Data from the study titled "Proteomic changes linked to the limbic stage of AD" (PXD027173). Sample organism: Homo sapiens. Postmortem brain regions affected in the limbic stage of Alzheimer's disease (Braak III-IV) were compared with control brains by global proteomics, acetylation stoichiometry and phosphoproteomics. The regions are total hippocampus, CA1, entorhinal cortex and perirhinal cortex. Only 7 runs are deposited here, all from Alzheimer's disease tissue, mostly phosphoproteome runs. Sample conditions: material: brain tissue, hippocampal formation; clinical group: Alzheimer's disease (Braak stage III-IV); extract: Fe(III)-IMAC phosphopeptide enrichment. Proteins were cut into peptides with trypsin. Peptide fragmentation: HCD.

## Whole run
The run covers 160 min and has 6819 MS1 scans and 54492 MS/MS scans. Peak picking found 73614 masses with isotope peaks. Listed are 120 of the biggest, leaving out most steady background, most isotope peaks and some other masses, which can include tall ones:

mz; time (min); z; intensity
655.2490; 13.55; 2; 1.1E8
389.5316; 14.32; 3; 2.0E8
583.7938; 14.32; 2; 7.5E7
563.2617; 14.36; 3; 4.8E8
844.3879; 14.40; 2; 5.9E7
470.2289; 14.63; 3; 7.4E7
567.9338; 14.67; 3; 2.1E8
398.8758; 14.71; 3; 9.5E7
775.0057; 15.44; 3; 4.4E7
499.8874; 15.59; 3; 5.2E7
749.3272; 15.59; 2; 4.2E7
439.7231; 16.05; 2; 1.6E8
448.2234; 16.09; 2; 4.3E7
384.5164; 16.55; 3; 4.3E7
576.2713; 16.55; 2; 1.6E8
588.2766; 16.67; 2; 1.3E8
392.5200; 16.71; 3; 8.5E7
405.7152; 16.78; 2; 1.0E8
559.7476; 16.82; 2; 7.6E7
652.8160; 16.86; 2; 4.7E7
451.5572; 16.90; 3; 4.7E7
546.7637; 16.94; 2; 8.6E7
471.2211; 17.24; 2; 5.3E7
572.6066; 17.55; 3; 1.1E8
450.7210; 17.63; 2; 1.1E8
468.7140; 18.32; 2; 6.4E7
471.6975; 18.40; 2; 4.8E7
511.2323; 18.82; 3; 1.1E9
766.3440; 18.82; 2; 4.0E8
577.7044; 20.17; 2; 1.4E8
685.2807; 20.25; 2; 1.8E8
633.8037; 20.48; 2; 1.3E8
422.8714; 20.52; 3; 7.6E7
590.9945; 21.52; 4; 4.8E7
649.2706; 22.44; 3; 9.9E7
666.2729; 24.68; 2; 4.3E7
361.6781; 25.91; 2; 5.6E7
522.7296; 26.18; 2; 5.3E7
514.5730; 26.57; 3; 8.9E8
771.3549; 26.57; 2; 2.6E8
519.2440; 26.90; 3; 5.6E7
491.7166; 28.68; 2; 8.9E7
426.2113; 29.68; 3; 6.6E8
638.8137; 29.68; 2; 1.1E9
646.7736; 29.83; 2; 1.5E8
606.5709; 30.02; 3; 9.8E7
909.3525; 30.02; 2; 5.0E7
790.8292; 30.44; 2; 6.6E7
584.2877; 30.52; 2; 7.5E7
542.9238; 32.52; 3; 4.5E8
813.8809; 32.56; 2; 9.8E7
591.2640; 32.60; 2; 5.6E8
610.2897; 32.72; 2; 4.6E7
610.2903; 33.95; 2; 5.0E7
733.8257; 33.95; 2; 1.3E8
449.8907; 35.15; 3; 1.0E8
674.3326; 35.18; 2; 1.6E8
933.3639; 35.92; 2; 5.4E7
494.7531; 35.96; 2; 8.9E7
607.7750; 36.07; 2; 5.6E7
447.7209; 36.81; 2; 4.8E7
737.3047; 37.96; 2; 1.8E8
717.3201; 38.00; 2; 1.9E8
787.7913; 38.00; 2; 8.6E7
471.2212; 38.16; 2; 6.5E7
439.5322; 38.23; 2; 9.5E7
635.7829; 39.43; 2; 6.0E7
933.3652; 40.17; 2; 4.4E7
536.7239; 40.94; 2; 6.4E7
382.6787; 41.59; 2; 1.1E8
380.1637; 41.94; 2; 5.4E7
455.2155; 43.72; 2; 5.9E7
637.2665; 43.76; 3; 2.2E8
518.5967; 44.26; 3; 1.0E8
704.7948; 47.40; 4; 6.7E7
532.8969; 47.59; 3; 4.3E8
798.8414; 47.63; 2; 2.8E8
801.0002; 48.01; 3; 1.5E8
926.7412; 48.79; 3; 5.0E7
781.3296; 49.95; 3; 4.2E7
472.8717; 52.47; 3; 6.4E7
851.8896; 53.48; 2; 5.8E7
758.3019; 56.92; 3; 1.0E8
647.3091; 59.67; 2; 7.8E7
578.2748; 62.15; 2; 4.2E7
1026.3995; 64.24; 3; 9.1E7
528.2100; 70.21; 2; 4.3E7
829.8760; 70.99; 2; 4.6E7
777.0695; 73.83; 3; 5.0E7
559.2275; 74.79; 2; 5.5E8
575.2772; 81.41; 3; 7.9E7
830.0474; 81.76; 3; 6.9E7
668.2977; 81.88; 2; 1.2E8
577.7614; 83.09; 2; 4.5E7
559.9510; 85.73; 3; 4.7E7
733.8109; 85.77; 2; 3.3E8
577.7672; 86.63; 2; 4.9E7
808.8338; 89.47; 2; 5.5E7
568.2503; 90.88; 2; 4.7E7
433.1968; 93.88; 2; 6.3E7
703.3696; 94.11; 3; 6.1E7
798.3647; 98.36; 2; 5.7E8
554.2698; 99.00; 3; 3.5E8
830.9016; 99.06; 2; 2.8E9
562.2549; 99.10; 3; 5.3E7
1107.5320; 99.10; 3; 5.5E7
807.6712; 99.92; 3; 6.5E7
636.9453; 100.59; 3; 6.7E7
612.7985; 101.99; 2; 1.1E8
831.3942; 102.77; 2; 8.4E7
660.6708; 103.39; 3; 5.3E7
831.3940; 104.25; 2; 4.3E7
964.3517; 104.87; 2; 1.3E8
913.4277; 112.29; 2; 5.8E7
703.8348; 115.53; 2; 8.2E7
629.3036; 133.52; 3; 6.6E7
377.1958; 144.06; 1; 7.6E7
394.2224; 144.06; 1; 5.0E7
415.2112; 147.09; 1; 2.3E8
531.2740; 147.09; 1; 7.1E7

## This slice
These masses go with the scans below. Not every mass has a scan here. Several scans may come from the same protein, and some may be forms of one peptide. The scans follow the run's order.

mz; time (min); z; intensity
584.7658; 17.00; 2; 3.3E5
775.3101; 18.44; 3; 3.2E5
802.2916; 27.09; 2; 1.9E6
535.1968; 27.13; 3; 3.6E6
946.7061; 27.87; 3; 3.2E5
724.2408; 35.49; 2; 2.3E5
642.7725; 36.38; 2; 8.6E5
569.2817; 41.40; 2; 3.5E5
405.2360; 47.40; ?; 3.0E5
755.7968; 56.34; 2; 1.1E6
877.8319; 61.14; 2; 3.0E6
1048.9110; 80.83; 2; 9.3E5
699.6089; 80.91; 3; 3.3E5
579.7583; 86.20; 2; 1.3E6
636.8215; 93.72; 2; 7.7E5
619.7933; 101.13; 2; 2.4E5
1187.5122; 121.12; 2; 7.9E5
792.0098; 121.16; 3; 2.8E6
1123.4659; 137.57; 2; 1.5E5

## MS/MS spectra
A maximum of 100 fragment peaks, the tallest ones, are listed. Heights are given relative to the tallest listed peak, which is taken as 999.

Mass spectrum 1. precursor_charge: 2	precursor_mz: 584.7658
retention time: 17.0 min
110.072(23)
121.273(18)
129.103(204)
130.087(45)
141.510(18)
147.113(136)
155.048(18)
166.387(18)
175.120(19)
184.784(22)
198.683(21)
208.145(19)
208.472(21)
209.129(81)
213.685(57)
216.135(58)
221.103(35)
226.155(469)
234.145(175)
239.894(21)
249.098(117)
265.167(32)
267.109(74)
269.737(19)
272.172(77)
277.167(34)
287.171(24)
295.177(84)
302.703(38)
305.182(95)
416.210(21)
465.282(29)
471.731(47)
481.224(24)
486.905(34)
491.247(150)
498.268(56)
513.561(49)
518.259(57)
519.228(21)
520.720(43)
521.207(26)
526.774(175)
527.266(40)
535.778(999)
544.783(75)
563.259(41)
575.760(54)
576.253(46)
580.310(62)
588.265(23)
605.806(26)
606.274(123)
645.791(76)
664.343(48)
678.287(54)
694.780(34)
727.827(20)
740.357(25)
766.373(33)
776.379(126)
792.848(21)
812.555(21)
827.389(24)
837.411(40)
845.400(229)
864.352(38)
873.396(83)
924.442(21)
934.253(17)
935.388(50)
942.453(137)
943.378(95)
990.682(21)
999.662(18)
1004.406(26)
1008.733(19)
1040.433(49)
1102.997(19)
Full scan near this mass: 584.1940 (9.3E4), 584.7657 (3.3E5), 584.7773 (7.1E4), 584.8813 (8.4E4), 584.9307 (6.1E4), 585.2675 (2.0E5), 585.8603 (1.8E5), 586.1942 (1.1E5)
Candidates: not identified

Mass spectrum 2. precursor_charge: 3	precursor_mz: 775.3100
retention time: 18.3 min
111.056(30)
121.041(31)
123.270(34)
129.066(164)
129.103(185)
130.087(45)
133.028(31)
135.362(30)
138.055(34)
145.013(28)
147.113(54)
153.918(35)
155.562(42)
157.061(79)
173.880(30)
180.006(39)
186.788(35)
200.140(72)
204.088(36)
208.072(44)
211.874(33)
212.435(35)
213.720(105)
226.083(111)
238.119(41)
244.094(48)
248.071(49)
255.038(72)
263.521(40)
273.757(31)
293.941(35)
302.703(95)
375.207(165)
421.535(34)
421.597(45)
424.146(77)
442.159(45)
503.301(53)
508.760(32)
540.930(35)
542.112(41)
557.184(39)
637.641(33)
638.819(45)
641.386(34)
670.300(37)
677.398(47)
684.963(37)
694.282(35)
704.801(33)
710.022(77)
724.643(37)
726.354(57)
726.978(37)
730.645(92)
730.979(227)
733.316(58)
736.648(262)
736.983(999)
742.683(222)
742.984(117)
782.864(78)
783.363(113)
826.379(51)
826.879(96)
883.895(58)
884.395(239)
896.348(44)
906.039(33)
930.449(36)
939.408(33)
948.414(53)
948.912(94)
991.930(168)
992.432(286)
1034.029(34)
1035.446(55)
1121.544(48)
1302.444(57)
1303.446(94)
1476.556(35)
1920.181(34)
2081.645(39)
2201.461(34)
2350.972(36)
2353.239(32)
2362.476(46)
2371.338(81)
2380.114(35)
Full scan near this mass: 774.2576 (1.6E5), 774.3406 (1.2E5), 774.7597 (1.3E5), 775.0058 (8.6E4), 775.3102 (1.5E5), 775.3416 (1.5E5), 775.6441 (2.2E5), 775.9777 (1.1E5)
Candidates:
- SS[+79.9663]SSEDSSSDEEEEQKKPMK - possible, 55%
- S[+79.9663]SSSEDSSSDEEEEQKKPMK - unlikely, 35%
Same sequence; the site is what is uncertain.
Protein: Nucleolar and coiled-body phosphoprotein 1 (NOLC1, Q14978)
Labelled peaks (first sequence): 147.11: y1, 375.21: y3, 503.30: y4, 782.86: y13^2, 826.38: y14^2, 883.90: y15^2, 948.41: y16^2, 991.93: y17^2, 1035.45: y18^2, 255.04: b2, 129.10: y1-H2O, 130.09: y1-NH3, 939.41: y16-H2O^2, 157.06: b2-H3PO4, 244.09: b3-H3PO4, 783.36: y13^2 13C, 826.88: y14^2 13C, 948.91: y16^2 13C, 992.43: y17^2 13C

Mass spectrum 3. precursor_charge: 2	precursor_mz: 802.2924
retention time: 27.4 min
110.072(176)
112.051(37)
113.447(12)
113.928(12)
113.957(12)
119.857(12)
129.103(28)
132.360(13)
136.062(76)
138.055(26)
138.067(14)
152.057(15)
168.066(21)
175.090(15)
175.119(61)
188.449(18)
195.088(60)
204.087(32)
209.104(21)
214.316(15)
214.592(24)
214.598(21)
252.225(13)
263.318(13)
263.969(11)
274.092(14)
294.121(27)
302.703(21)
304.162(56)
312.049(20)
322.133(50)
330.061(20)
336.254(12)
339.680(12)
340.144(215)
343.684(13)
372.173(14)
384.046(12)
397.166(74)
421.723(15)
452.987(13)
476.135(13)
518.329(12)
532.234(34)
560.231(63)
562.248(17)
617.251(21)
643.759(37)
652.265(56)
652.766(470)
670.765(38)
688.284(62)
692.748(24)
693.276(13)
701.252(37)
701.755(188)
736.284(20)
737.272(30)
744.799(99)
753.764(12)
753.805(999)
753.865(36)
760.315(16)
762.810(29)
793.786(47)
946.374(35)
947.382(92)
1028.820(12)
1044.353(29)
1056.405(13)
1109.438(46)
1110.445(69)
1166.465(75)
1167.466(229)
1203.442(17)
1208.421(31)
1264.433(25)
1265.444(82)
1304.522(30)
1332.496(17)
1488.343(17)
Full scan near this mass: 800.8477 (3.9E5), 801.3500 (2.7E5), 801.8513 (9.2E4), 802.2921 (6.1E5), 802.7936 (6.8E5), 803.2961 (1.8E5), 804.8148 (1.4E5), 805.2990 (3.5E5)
Candidates:
- MAHGYGEES[+79.9663]EEER - confident, 99%
Protein: Secretogranin-1 (CHGB, P05060)
Labelled peaks: 175.12: y1, 304.16: y2, 562.25: y4, 1044.35: y8, 1264.43: y10, 701.25: y11^2, 340.14: b3, 397.17: b4, 560.23: b5, 617.25: b6, 760.32: y6-H3PO4, 946.37: y8-H3PO4, 1109.44: y9-H3PO4, 1166.47: y10-H3PO4, 652.27: y11-H3PO4^2, 322.13: b3-H2O, 175.09: a2, 532.23: a5, 110.07: imm. H

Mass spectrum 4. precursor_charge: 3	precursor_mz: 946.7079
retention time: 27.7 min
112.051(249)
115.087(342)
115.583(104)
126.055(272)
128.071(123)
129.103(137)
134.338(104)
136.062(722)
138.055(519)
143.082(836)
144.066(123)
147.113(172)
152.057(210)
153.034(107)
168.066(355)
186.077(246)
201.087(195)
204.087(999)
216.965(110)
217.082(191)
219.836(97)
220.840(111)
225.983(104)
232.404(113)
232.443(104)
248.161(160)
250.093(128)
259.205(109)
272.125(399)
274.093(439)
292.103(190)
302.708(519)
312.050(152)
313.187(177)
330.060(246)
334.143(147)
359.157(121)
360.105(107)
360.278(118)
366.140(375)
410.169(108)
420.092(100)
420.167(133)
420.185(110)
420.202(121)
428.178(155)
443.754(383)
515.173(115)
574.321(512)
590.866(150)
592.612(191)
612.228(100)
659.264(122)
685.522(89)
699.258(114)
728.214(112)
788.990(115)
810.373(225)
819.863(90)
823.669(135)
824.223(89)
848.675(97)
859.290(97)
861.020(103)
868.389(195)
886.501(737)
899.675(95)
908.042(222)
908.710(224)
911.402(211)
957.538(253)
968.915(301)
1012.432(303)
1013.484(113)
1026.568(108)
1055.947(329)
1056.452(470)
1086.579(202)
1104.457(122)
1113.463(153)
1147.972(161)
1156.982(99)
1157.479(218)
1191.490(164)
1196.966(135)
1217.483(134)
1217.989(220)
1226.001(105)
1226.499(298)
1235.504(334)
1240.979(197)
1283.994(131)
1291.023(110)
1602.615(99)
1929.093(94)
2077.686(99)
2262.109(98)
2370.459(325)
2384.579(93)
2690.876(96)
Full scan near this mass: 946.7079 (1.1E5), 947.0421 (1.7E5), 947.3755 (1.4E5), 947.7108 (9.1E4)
Candidates:
- AAESSS[+79.9663]DSSDSDSSEDDEAPSKPAGTTK - likely, 80%
- AAESS[+79.9663]SDSSDSDSSEDDEAPSKPAGTTK - unlikely, 15%
Same sequence; the site is what is uncertain.
Protein: Nucleolar and coiled-body phosphoprotein 1 (NOLC1, Q14978)
Labelled peaks (first sequence): 147.11: y1, 248.16: y2, 574.32: y6, 886.50: y9, 443.75: y9^2, 957.54: y10, 1086.58: y11, 810.37: y16^2, 911.40: y18^2, 968.92: y19^2, 1012.43: y20^2, 1055.95: y21^2, 1113.46: y22^2, 1196.97: y23^2, 1283.99: y25^2, 143.08: b2, 272.13: b3, 359.16: b4, 728.21: b7, 129.10: y1-H2O, 1104.46: y22-H2O^2, 1147.97: y23-H3PO4^2, 1191.49: y24-H3PO4^2, 428.18: b5-H2O, 115.09: a2, 313.19: int PSK, 360.11: int EDD, 1056.45: y21^2 13C

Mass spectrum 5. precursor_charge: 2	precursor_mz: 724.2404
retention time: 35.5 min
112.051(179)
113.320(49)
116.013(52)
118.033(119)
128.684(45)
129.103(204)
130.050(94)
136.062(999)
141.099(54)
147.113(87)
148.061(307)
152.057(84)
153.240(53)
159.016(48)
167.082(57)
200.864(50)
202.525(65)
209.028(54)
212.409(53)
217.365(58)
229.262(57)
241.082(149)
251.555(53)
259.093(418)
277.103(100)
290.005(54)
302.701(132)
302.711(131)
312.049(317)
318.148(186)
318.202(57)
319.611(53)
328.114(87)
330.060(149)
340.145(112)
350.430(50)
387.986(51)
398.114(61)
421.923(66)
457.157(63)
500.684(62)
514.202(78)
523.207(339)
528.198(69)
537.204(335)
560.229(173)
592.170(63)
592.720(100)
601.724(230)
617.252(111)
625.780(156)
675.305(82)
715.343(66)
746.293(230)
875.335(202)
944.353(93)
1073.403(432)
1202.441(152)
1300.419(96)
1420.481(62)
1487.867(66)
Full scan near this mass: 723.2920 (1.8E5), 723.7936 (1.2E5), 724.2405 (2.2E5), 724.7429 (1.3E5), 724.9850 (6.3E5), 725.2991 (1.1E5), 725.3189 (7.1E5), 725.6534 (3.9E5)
Against scan 3, this peptide measures about 156.10 Da lighter. Recurring here: scan 3's b3, b5 and b6. Moved by the same mass: scan 3's y2 to 148.06 (y1 here).
Candidates:
- MAHGYGEES[+79.9663]EEE - confident, 99%
Protein: Secretogranin-1 (CHGB, P05060)
Labelled peaks: 148.06: y1, 277.10: y2, 340.15: b3, 560.23: b5, 617.25: b6, 746.29: b7, 875.34: b8, 1300.42: b11, 130.05: y1-H2O, 259.09: y2-H2O, 944.35: b9-H3PO4, 1073.40: b10-H3PO4, 537.20: b10-H3PO4^2, 1202.44: b11-H3PO4, 601.72: b11-H3PO4^2

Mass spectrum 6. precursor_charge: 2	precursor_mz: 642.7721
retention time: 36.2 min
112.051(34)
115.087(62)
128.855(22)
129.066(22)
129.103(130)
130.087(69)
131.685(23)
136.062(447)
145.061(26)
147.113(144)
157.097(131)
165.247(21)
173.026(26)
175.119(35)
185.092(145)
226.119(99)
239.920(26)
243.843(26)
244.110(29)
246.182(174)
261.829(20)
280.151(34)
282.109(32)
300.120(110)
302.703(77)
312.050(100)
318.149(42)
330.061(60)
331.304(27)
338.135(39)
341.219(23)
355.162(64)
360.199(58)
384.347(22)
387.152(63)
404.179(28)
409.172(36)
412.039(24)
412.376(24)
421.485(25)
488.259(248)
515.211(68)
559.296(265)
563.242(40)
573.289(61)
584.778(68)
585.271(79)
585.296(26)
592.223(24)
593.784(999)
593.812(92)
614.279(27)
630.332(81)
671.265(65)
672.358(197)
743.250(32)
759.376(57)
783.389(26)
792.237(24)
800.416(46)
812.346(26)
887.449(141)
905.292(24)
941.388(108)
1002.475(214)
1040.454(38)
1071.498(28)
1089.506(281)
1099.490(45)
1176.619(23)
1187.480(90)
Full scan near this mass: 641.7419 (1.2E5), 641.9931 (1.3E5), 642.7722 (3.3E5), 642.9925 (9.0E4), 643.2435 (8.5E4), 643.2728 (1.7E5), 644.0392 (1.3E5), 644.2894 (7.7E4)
Candidates:
- PSDSQVS[+79.9663]EEVK - confident, 99%
Protein: Secretogranin-1 (CHGB, P05060)
Labelled peaks: 147.11: y1, 246.18: y2, 671.27: y5, 1187.48: y10, 185.09: b2, 300.12: b3, 387.15: b4, 515.21: b5, 614.28: b6, 129.10: y1-H2O, 130.09: y1-NH3, 573.29: y5-H3PO4, 672.36: y6-H3PO4, 800.42: y7-H3PO4, 887.45: y8-H3PO4, 1002.48: y9-H3PO4, 1089.51: y10-H3PO4, 282.11: b3-H2O, 812.35: b8-H3PO4, 941.39: b9-H3PO4, 1040.45: b10-H3PO4, 157.10: a2, 593.78: parent-H3PO4^2

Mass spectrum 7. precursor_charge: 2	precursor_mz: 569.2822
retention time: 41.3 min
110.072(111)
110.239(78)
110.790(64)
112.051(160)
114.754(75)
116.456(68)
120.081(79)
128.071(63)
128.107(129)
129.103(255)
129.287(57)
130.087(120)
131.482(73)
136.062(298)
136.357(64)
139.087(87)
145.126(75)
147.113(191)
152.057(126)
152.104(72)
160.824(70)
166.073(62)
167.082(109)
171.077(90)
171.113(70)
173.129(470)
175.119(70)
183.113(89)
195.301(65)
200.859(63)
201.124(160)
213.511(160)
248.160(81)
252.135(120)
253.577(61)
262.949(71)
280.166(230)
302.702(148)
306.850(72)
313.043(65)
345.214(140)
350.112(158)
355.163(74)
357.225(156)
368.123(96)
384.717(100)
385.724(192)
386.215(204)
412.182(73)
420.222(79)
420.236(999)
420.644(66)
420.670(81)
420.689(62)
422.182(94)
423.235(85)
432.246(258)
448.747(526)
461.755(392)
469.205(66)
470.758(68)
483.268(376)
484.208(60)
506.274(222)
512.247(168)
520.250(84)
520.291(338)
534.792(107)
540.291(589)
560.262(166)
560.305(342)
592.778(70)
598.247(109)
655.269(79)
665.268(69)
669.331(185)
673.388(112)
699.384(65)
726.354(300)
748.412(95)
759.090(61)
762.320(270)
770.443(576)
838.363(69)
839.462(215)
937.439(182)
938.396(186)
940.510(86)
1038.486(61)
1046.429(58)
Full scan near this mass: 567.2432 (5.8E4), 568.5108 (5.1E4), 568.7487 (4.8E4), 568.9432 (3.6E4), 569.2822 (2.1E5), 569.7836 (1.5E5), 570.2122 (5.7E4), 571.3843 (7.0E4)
Candidates:
- VTS[+79.9663]PLQSPTK - confident, 99%
Protein: Pleckstrin homology domain-containing family A member 7 (PLEKHA7, Q6IQ23)
Labelled peaks: 147.11: y1, 248.16: y2, 345.21: y3, 432.25: y4, 560.31: y5, 673.39: y6, 770.44: y7, 385.72: y7^2, 937.44: y8, 1038.49: y9, 201.12: b2, 368.12: b3, 129.10: y1-H2O, 130.09: y1-NH3, 839.46: y8-H3PO4, 420.24: y8-H3PO4^2, 940.51: y9-H3PO4, 470.76: y9-H3PO4^2, 183.11: b2-H2O, 350.11: b3-H2O, 173.13: a2, 520.29: parent-H3PO4^2

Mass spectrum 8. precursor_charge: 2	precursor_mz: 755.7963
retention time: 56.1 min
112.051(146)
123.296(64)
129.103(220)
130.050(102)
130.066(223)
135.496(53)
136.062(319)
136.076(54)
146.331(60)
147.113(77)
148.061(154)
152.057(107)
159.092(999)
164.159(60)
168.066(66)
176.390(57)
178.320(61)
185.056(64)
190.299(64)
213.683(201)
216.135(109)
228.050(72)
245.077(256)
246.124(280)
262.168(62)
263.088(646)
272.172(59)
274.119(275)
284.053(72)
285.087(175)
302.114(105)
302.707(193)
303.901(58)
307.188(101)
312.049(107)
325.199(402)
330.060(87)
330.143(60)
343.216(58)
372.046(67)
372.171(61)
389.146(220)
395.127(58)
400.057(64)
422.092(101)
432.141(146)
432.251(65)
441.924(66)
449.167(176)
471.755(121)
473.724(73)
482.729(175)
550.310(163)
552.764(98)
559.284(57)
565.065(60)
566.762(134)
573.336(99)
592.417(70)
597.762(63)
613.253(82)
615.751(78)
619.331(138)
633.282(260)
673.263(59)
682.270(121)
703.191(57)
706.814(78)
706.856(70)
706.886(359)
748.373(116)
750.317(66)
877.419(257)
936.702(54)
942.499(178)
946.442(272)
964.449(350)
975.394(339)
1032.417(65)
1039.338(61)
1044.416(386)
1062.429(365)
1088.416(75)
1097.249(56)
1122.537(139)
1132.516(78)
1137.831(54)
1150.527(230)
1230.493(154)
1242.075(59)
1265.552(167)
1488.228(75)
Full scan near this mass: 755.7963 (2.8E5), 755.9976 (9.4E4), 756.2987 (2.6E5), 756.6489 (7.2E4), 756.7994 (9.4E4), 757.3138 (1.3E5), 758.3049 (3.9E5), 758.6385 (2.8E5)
Candidates:
- APRPQS[+79.9663]EESWDE - confident, 99%
Protein: Secretogranin-1 (CHGB, P05060)
Labelled peaks: 148.06: y1, 263.09: y2, 449.17: y3, 325.20: b3, 550.31: b5, 975.39: b8, 1062.43: b9, 682.27: b11^2, 130.05: y1-H2O, 245.08: y2-H2O, 1088.42: y9-H3PO4, 307.19: b3-H2O, 619.33: b6-H3PO4, 748.37: b7-H3PO4, 877.42: b8-H3PO4, 964.45: b9-H3PO4, 1044.42: b9-H2O, 482.73: b9-H3PO4^2, 1150.53: b10-H3PO4, 1230.49: b10-H2O, 615.75: b10-H2O^2, 1265.55: b11-H3PO4, 633.28: b11-H3PO4^2, 673.26: b11-H2O^2, 706.81: parent-H3PO4^2, 246.12: int SW-CO, 274.12: int SW, 302.11: int WD, 389.15: int SWD, 159.09: imm. W

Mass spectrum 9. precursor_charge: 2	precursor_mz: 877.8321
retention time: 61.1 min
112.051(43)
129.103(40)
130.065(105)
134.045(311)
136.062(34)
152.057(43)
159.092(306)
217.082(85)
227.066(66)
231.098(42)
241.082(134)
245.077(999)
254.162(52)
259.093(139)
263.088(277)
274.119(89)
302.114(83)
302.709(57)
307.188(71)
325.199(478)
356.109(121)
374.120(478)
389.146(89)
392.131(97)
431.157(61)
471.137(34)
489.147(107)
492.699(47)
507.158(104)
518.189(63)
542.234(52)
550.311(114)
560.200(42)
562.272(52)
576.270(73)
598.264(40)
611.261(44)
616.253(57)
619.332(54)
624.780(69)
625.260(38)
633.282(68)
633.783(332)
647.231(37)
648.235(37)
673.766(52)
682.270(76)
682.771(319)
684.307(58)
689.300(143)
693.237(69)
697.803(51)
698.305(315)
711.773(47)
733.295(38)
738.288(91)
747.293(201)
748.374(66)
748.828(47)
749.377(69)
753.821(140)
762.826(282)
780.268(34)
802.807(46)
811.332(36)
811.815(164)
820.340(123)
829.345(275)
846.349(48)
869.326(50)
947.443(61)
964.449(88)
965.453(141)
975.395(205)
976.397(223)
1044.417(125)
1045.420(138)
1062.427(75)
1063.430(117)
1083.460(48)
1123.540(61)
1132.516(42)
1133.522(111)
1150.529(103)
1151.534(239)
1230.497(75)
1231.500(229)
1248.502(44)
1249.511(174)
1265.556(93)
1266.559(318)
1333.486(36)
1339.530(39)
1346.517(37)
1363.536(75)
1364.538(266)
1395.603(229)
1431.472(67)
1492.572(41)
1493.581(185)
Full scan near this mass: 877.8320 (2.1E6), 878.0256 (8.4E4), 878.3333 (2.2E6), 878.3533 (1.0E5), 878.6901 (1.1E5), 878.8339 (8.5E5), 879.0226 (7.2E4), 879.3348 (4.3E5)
Relative to scan 8, the neutral mass is about 244.07 Da heavier. The peaks in common include scan 8's b3, b5, b8, b9 and b11^2. Moved by the same mass: that scan's y1 to 392.13 (y3 here), y2 to 507.16 (y4 here), y3 to 693.24 (y5 here).
Candidates:
- APRPQS[+79.9663]EESWDEED - confident, 99%
Protein: Secretogranin-1 (CHGB, P05060)
Labelled peaks: 134.05: y1, 263.09: y2, 392.13: y3, 507.16: y4, 693.24: y5, 780.27: y6, 325.20: b3, 550.31: b5, 846.35: b7, 975.40: b8, 1062.43: b9, 1248.50: b10, 1363.54: b11, 682.27: b11^2, 1492.57: b12, 245.08: y2-H2O, 374.12: y3-H2O, 489.15: y4-H2O, 307.19: b3-H2O, 619.33: b6-H3PO4, 748.37: b7-H3PO4, 964.45: b9-H3PO4, 1044.42: b9-H2O, 1150.53: b10-H3PO4, 1230.50: b10-H2O, 1265.56: b11-H3PO4, 1346.52: b11-NH3, 633.28: b11-H3PO4^2, 697.80: b12-H3PO4^2, 802.81: b13-NH3^2, 869.33: parent-NH3^2, 217.08: int ES, 231.10: int EE-CO, 241.08: int EE-H2O, 254.16: int PR, 259.09: int EE, 274.12: int SW, 302.11: int WD, 389.15: int SWD, 431.16: int WDE, 518.19: int ESWD, 560.20: int WDEE, 159.09: imm. W, 976.40: b8 13C, 1045.42: b9-H2O 13C

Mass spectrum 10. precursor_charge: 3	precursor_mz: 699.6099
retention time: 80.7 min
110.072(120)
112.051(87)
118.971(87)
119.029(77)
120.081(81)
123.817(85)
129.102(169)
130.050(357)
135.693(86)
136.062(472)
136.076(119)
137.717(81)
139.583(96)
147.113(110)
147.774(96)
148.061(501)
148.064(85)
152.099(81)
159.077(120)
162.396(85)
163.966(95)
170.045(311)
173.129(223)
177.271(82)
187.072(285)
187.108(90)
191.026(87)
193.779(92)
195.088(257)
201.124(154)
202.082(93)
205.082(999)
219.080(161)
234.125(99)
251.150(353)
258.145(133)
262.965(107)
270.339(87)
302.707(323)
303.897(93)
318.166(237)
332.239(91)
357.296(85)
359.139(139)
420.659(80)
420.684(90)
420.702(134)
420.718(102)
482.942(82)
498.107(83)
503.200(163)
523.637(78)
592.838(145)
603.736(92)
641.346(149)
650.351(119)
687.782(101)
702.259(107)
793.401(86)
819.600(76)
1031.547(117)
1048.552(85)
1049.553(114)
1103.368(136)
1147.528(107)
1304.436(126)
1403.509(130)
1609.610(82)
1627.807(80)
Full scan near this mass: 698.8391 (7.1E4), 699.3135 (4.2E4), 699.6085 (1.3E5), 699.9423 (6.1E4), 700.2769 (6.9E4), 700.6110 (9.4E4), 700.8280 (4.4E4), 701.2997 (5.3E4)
Candidates:
- GHPQEES[+79.9663]EESNVSMASLGE - probable, 90%
Protein: Secretogranin-1 (CHGB, P05060)
Labelled peaks: 148.06: y1, 205.08: y2, 318.17: y3, 195.09: b2, 1103.37: b9, 1304.44: b11, 1403.51: b12, 702.26: b12^2, 130.05: y1-H2O, 187.07: y2-H2O, 503.20: b9-H3PO4^2, 603.74: b11-H3PO4^2, 258.15: int SLG, 110.07: imm. H

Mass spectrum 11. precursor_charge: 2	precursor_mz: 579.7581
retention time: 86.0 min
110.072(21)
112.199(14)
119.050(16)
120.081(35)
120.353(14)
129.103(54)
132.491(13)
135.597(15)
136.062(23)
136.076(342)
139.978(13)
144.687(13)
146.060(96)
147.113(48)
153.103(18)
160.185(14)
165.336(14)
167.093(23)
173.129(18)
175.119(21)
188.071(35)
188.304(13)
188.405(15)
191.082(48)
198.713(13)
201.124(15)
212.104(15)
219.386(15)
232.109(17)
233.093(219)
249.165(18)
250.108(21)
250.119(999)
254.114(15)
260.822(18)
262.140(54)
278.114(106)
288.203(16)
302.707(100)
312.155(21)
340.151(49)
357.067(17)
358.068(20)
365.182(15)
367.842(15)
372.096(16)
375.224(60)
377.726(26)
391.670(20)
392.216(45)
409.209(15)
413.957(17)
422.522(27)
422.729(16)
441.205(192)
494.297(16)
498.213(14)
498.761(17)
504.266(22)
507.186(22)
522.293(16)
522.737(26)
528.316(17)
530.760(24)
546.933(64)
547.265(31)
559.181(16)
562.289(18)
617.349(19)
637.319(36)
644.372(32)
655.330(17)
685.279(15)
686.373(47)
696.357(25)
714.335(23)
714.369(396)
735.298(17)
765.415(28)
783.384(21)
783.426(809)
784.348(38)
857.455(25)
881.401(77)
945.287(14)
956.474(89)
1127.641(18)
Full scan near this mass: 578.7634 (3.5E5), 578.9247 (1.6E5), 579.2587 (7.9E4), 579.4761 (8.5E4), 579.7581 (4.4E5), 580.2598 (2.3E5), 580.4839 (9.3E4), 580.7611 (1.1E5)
Candidates:
- NYPS[+79.9663]LELDK - confident, 99%
Protein: Secretogranin-1 (CHGB, P05060)
Labelled peaks: 147.11: y1, 262.14: y2, 375.22: y3, 504.27: y4, 617.35: y5, 784.35: y6, 881.40: y7, 441.21: y7^2, 522.74: y8^2, 278.11: b2, 129.10: y1-H2O, 686.37: y6-H3PO4, 783.43: y7-H3PO4, 392.22: y7-H3PO4^2, 250.12: a2, 507.19: int PS[+79.9663]LE, 735.30: int PS[+79.9663]LELD, 136.08: imm. Y

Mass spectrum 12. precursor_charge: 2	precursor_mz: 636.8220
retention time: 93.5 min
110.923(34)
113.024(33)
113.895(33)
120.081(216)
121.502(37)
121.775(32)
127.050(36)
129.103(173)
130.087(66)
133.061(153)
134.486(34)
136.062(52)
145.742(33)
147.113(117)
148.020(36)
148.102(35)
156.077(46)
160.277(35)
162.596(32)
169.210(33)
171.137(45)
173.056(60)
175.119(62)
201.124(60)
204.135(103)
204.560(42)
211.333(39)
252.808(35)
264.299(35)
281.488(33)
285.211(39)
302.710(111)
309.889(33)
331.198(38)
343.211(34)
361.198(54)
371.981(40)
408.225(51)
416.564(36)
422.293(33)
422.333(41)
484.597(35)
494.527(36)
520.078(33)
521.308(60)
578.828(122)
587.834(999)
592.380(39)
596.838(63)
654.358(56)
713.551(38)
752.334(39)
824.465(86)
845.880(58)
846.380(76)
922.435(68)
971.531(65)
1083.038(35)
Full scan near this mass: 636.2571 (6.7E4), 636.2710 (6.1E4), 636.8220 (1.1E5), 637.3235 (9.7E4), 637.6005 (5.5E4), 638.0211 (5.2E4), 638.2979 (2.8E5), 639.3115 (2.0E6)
Candidates:
- RVSLS[+79.9663]EIGFGK - probable, 90%
- RVS[+79.9663]LSEIGFGK - unlikely, 5%
Same sequence; the site is what is uncertain.
Protein: Cyclin-dependent kinase 16 (CDK16, Q00536)
Labelled peaks (first sequence): 147.11: y1, 204.14: y2, 408.23: y4, 521.31: y5, 343.21: b3, 752.33: b6, 922.44: b8, 129.10: y1-H2O, 130.09: y1-NH3, 654.36: b6-H3PO4, 824.47: b8-H3PO4, 971.53: b9-H3PO4, 587.83: parent-H3PO4^2, 201.12: int SL, 120.08: imm. F

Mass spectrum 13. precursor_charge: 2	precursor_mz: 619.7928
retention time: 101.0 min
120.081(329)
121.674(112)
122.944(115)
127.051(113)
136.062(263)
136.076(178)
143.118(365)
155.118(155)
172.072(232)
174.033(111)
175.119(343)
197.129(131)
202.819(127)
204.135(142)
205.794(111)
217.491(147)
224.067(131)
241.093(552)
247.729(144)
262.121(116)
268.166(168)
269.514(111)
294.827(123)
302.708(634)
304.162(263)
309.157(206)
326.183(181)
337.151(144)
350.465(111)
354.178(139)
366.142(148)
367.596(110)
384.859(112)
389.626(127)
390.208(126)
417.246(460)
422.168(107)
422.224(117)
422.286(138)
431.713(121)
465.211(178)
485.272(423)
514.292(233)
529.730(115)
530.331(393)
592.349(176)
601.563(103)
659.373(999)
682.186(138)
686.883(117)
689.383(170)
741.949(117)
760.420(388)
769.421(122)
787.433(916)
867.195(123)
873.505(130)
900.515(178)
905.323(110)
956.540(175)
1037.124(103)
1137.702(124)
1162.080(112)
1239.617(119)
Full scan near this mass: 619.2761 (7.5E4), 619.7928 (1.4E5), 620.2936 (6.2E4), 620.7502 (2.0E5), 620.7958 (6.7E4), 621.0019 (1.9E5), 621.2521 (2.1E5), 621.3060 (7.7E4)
Candidates:
- GNS[+79.9663]LQEILER - confident, 99%
Protein: Vigilin (HDLBP, Q00341)
Labelled peaks: 175.12: y1, 304.16: y2, 417.25: y3, 530.33: y4, 659.37: y5, 787.43: y6, 900.52: y7, 172.07: b2, 769.42: y6-H2O, 485.27: y8-H3PO4^2, 241.09: b3-H3PO4, 354.18: b4-H3PO4

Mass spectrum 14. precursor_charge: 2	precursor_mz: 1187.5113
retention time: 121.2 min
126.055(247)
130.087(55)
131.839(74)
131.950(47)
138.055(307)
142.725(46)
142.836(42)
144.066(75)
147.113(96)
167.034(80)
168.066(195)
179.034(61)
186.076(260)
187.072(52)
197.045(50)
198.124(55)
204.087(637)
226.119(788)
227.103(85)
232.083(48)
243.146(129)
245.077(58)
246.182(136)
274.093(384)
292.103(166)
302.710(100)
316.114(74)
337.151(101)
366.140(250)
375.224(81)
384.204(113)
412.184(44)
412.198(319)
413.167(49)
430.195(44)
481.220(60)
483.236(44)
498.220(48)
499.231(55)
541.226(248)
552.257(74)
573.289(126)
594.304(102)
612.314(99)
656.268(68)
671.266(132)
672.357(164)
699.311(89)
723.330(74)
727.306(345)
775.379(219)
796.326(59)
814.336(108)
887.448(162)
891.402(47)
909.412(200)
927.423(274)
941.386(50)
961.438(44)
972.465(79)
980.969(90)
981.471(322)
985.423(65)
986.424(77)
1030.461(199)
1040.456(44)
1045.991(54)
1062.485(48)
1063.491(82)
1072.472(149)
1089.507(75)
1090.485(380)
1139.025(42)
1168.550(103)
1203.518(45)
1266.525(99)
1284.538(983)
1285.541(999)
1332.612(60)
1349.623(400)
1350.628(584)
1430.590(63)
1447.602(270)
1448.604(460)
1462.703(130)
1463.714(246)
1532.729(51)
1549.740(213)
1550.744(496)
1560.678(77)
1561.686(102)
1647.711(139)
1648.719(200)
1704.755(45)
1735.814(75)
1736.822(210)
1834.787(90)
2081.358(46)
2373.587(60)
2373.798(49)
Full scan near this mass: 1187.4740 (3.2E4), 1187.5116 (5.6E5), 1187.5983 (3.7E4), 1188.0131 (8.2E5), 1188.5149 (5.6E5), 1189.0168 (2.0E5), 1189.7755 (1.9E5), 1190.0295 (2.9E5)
Compared with scan 6, the neutral mass is about 1089.48 Da heavier. The peaks in common include that scan's y1, y2 and y5.
Candidates:
- ADEPQWSLYPSDSQVS[+79.9663]EEVK - confident, 99%
Protein: Secretogranin-1 (CHGB, P05060)
Labelled peaks: 147.11: y1, 246.18: y2, 375.22: y3, 671.27: y5, 985.42: y8, 1284.54: y11, 1447.60: y12, 1560.68: y13, 1647.71: y14, 187.07: b2, 316.11: b3, 413.17: b4, 541.23: b5, 727.31: b6, 814.34: b7, 927.42: b8, 1090.49: b9, 130.09: y1-NH3, 573.29: y5-H3PO4, 672.36: y6-H3PO4, 887.45: y8-H3PO4, 1089.51: y10-H3PO4, 1266.53: y11-H2O, 1349.62: y12-H3PO4, 1462.70: y13-H3PO4, 1549.74: y14-H3PO4, 775.38: y14-H3PO4^2, 1735.81: y15-H3PO4, 980.97: y17-H3PO4^2, 796.33: b7-H2O, 909.41: b8-H2O, 1072.47: b9-H2O, 699.31: a6, 1062.49: a9, 412.20: int PQW, 430.20: int DSQV, 499.23: int PQWS, 612.31: int PQWSL, 986.42: y8 13C, 1285.54: y11 13C, 1350.63: y12-H3PO4 13C, 1448.60: y12 13C, 1561.69: y13 13C, 1648.72: y14 13C

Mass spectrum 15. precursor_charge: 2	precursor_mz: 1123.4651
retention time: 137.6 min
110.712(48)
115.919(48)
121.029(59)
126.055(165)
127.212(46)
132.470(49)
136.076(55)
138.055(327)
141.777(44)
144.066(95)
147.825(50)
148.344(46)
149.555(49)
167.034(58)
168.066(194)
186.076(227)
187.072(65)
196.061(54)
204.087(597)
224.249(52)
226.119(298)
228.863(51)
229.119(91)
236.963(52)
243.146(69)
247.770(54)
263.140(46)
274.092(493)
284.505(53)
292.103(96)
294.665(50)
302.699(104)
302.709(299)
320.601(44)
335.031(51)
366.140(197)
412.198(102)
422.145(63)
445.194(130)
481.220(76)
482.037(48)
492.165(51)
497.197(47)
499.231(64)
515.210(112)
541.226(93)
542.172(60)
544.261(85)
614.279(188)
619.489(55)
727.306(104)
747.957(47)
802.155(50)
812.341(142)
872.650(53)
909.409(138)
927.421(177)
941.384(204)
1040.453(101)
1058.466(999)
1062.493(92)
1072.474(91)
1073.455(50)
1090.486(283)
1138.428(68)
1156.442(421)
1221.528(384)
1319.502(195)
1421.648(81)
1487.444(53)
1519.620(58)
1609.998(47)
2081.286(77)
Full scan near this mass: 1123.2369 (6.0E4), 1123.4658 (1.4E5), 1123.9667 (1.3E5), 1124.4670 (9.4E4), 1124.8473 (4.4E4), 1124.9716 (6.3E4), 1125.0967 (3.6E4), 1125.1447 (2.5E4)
Relative to scan 14, the neutral mass is about 128.09 Da lighter. Shared peaks include scan 14's b2, b5, b6, b8 and b9. Moved by the same mass: that scan's y11 to 1156.44 (y10 here), y12 to 1319.50 (y11 here), y14 to 1519.62 (y13 here).
Candidates:
- ADEPQWSLYPSDSQVS[+79.9663]EEV - likely, 80%
- ADEPQWSLYPSDS[+79.9663]QVSEEV - unlikely, 5%
Same sequence; the site is what is uncertain.
Protein: Secretogranin-1 (CHGB, P05060)
Labelled peaks (first sequence): 1156.44: y10, 1319.50: y11, 1519.62: y13, 187.07: b2, 541.23: b5, 727.31: b6, 927.42: b8, 1090.49: b9, 229.12: y2-H2O, 445.19: y4-H3PO4, 544.26: y5-H3PO4, 1058.47: y10-H3PO4, 1138.43: y10-H2O, 1221.53: y11-H3PO4, 1421.65: y13-H3PO4, 909.41: b8-H2O, 1072.47: b9-H2O, 1073.46: b9-NH3, 1062.49: a9, 412.20: int PQW, 499.23: int PQWS, 515.21: int PSDSQ, 614.28: int PSDSQV, 136.08: imm. Y

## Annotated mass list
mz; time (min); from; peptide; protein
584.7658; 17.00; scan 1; no label; -
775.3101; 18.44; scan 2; SS[+79.9663]SSEDSSSDEEEEQKKPMK (site uncertain); NOLC1
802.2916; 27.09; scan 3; MAHGYGEES[+79.9663]EEER; CHGB
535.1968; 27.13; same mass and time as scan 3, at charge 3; MAHGYGEES[+79.9663]EEER; CHGB
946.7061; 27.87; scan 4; AAESSS[+79.9663]DSSDSDSSEDDEAPSKPAGTTK (site uncertain); NOLC1
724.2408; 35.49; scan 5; MAHGYGEES[+79.9663]EEE; CHGB
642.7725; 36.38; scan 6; PSDSQVS[+79.9663]EEVK; CHGB
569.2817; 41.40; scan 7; VTS[+79.9663]PLQSPTK; PLEKHA7
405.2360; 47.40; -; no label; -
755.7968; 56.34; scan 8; APRPQS[+79.9663]EESWDE; CHGB
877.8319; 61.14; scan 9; APRPQS[+79.9663]EESWDEED; CHGB
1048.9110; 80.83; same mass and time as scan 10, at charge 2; GHPQEES[+79.9663]EESNVSMASLGE; CHGB
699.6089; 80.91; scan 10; GHPQEES[+79.9663]EESNVSMASLGE; CHGB
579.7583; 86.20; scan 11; NYPS[+79.9663]LELDK; CHGB
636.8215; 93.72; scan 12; RVSLS[+79.9663]EIGFGK (site uncertain); CDK16
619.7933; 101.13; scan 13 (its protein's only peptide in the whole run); GNS[+79.9663]LQEILER; HDLBP (rests on one peptide)
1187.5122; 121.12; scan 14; ADEPQWSLYPSDSQVS[+79.9663]EEVK; CHGB
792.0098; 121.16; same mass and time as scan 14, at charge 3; ADEPQWSLYPSDSQVS[+79.9663]EEVK; CHGB
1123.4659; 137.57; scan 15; ADEPQWSLYPSDSQVS[+79.9663]EEV (site uncertain); CHGB

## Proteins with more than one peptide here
- Scans 2 and 4: 2 peptides of Nucleolar and coiled-body phosphoprotein 1 (NOLC1, Q14978). These scans cover residues 264-283 and 358-385 of its 699 residues.
- Scans 3, 5, 6, 8, 9, 10, 11, 14 and 15: 9 peptides of Secretogranin-1 (CHGB, P05060). These scans cover residues 134-153, 305-323, 372-385 and 388-409 of its 677 residues.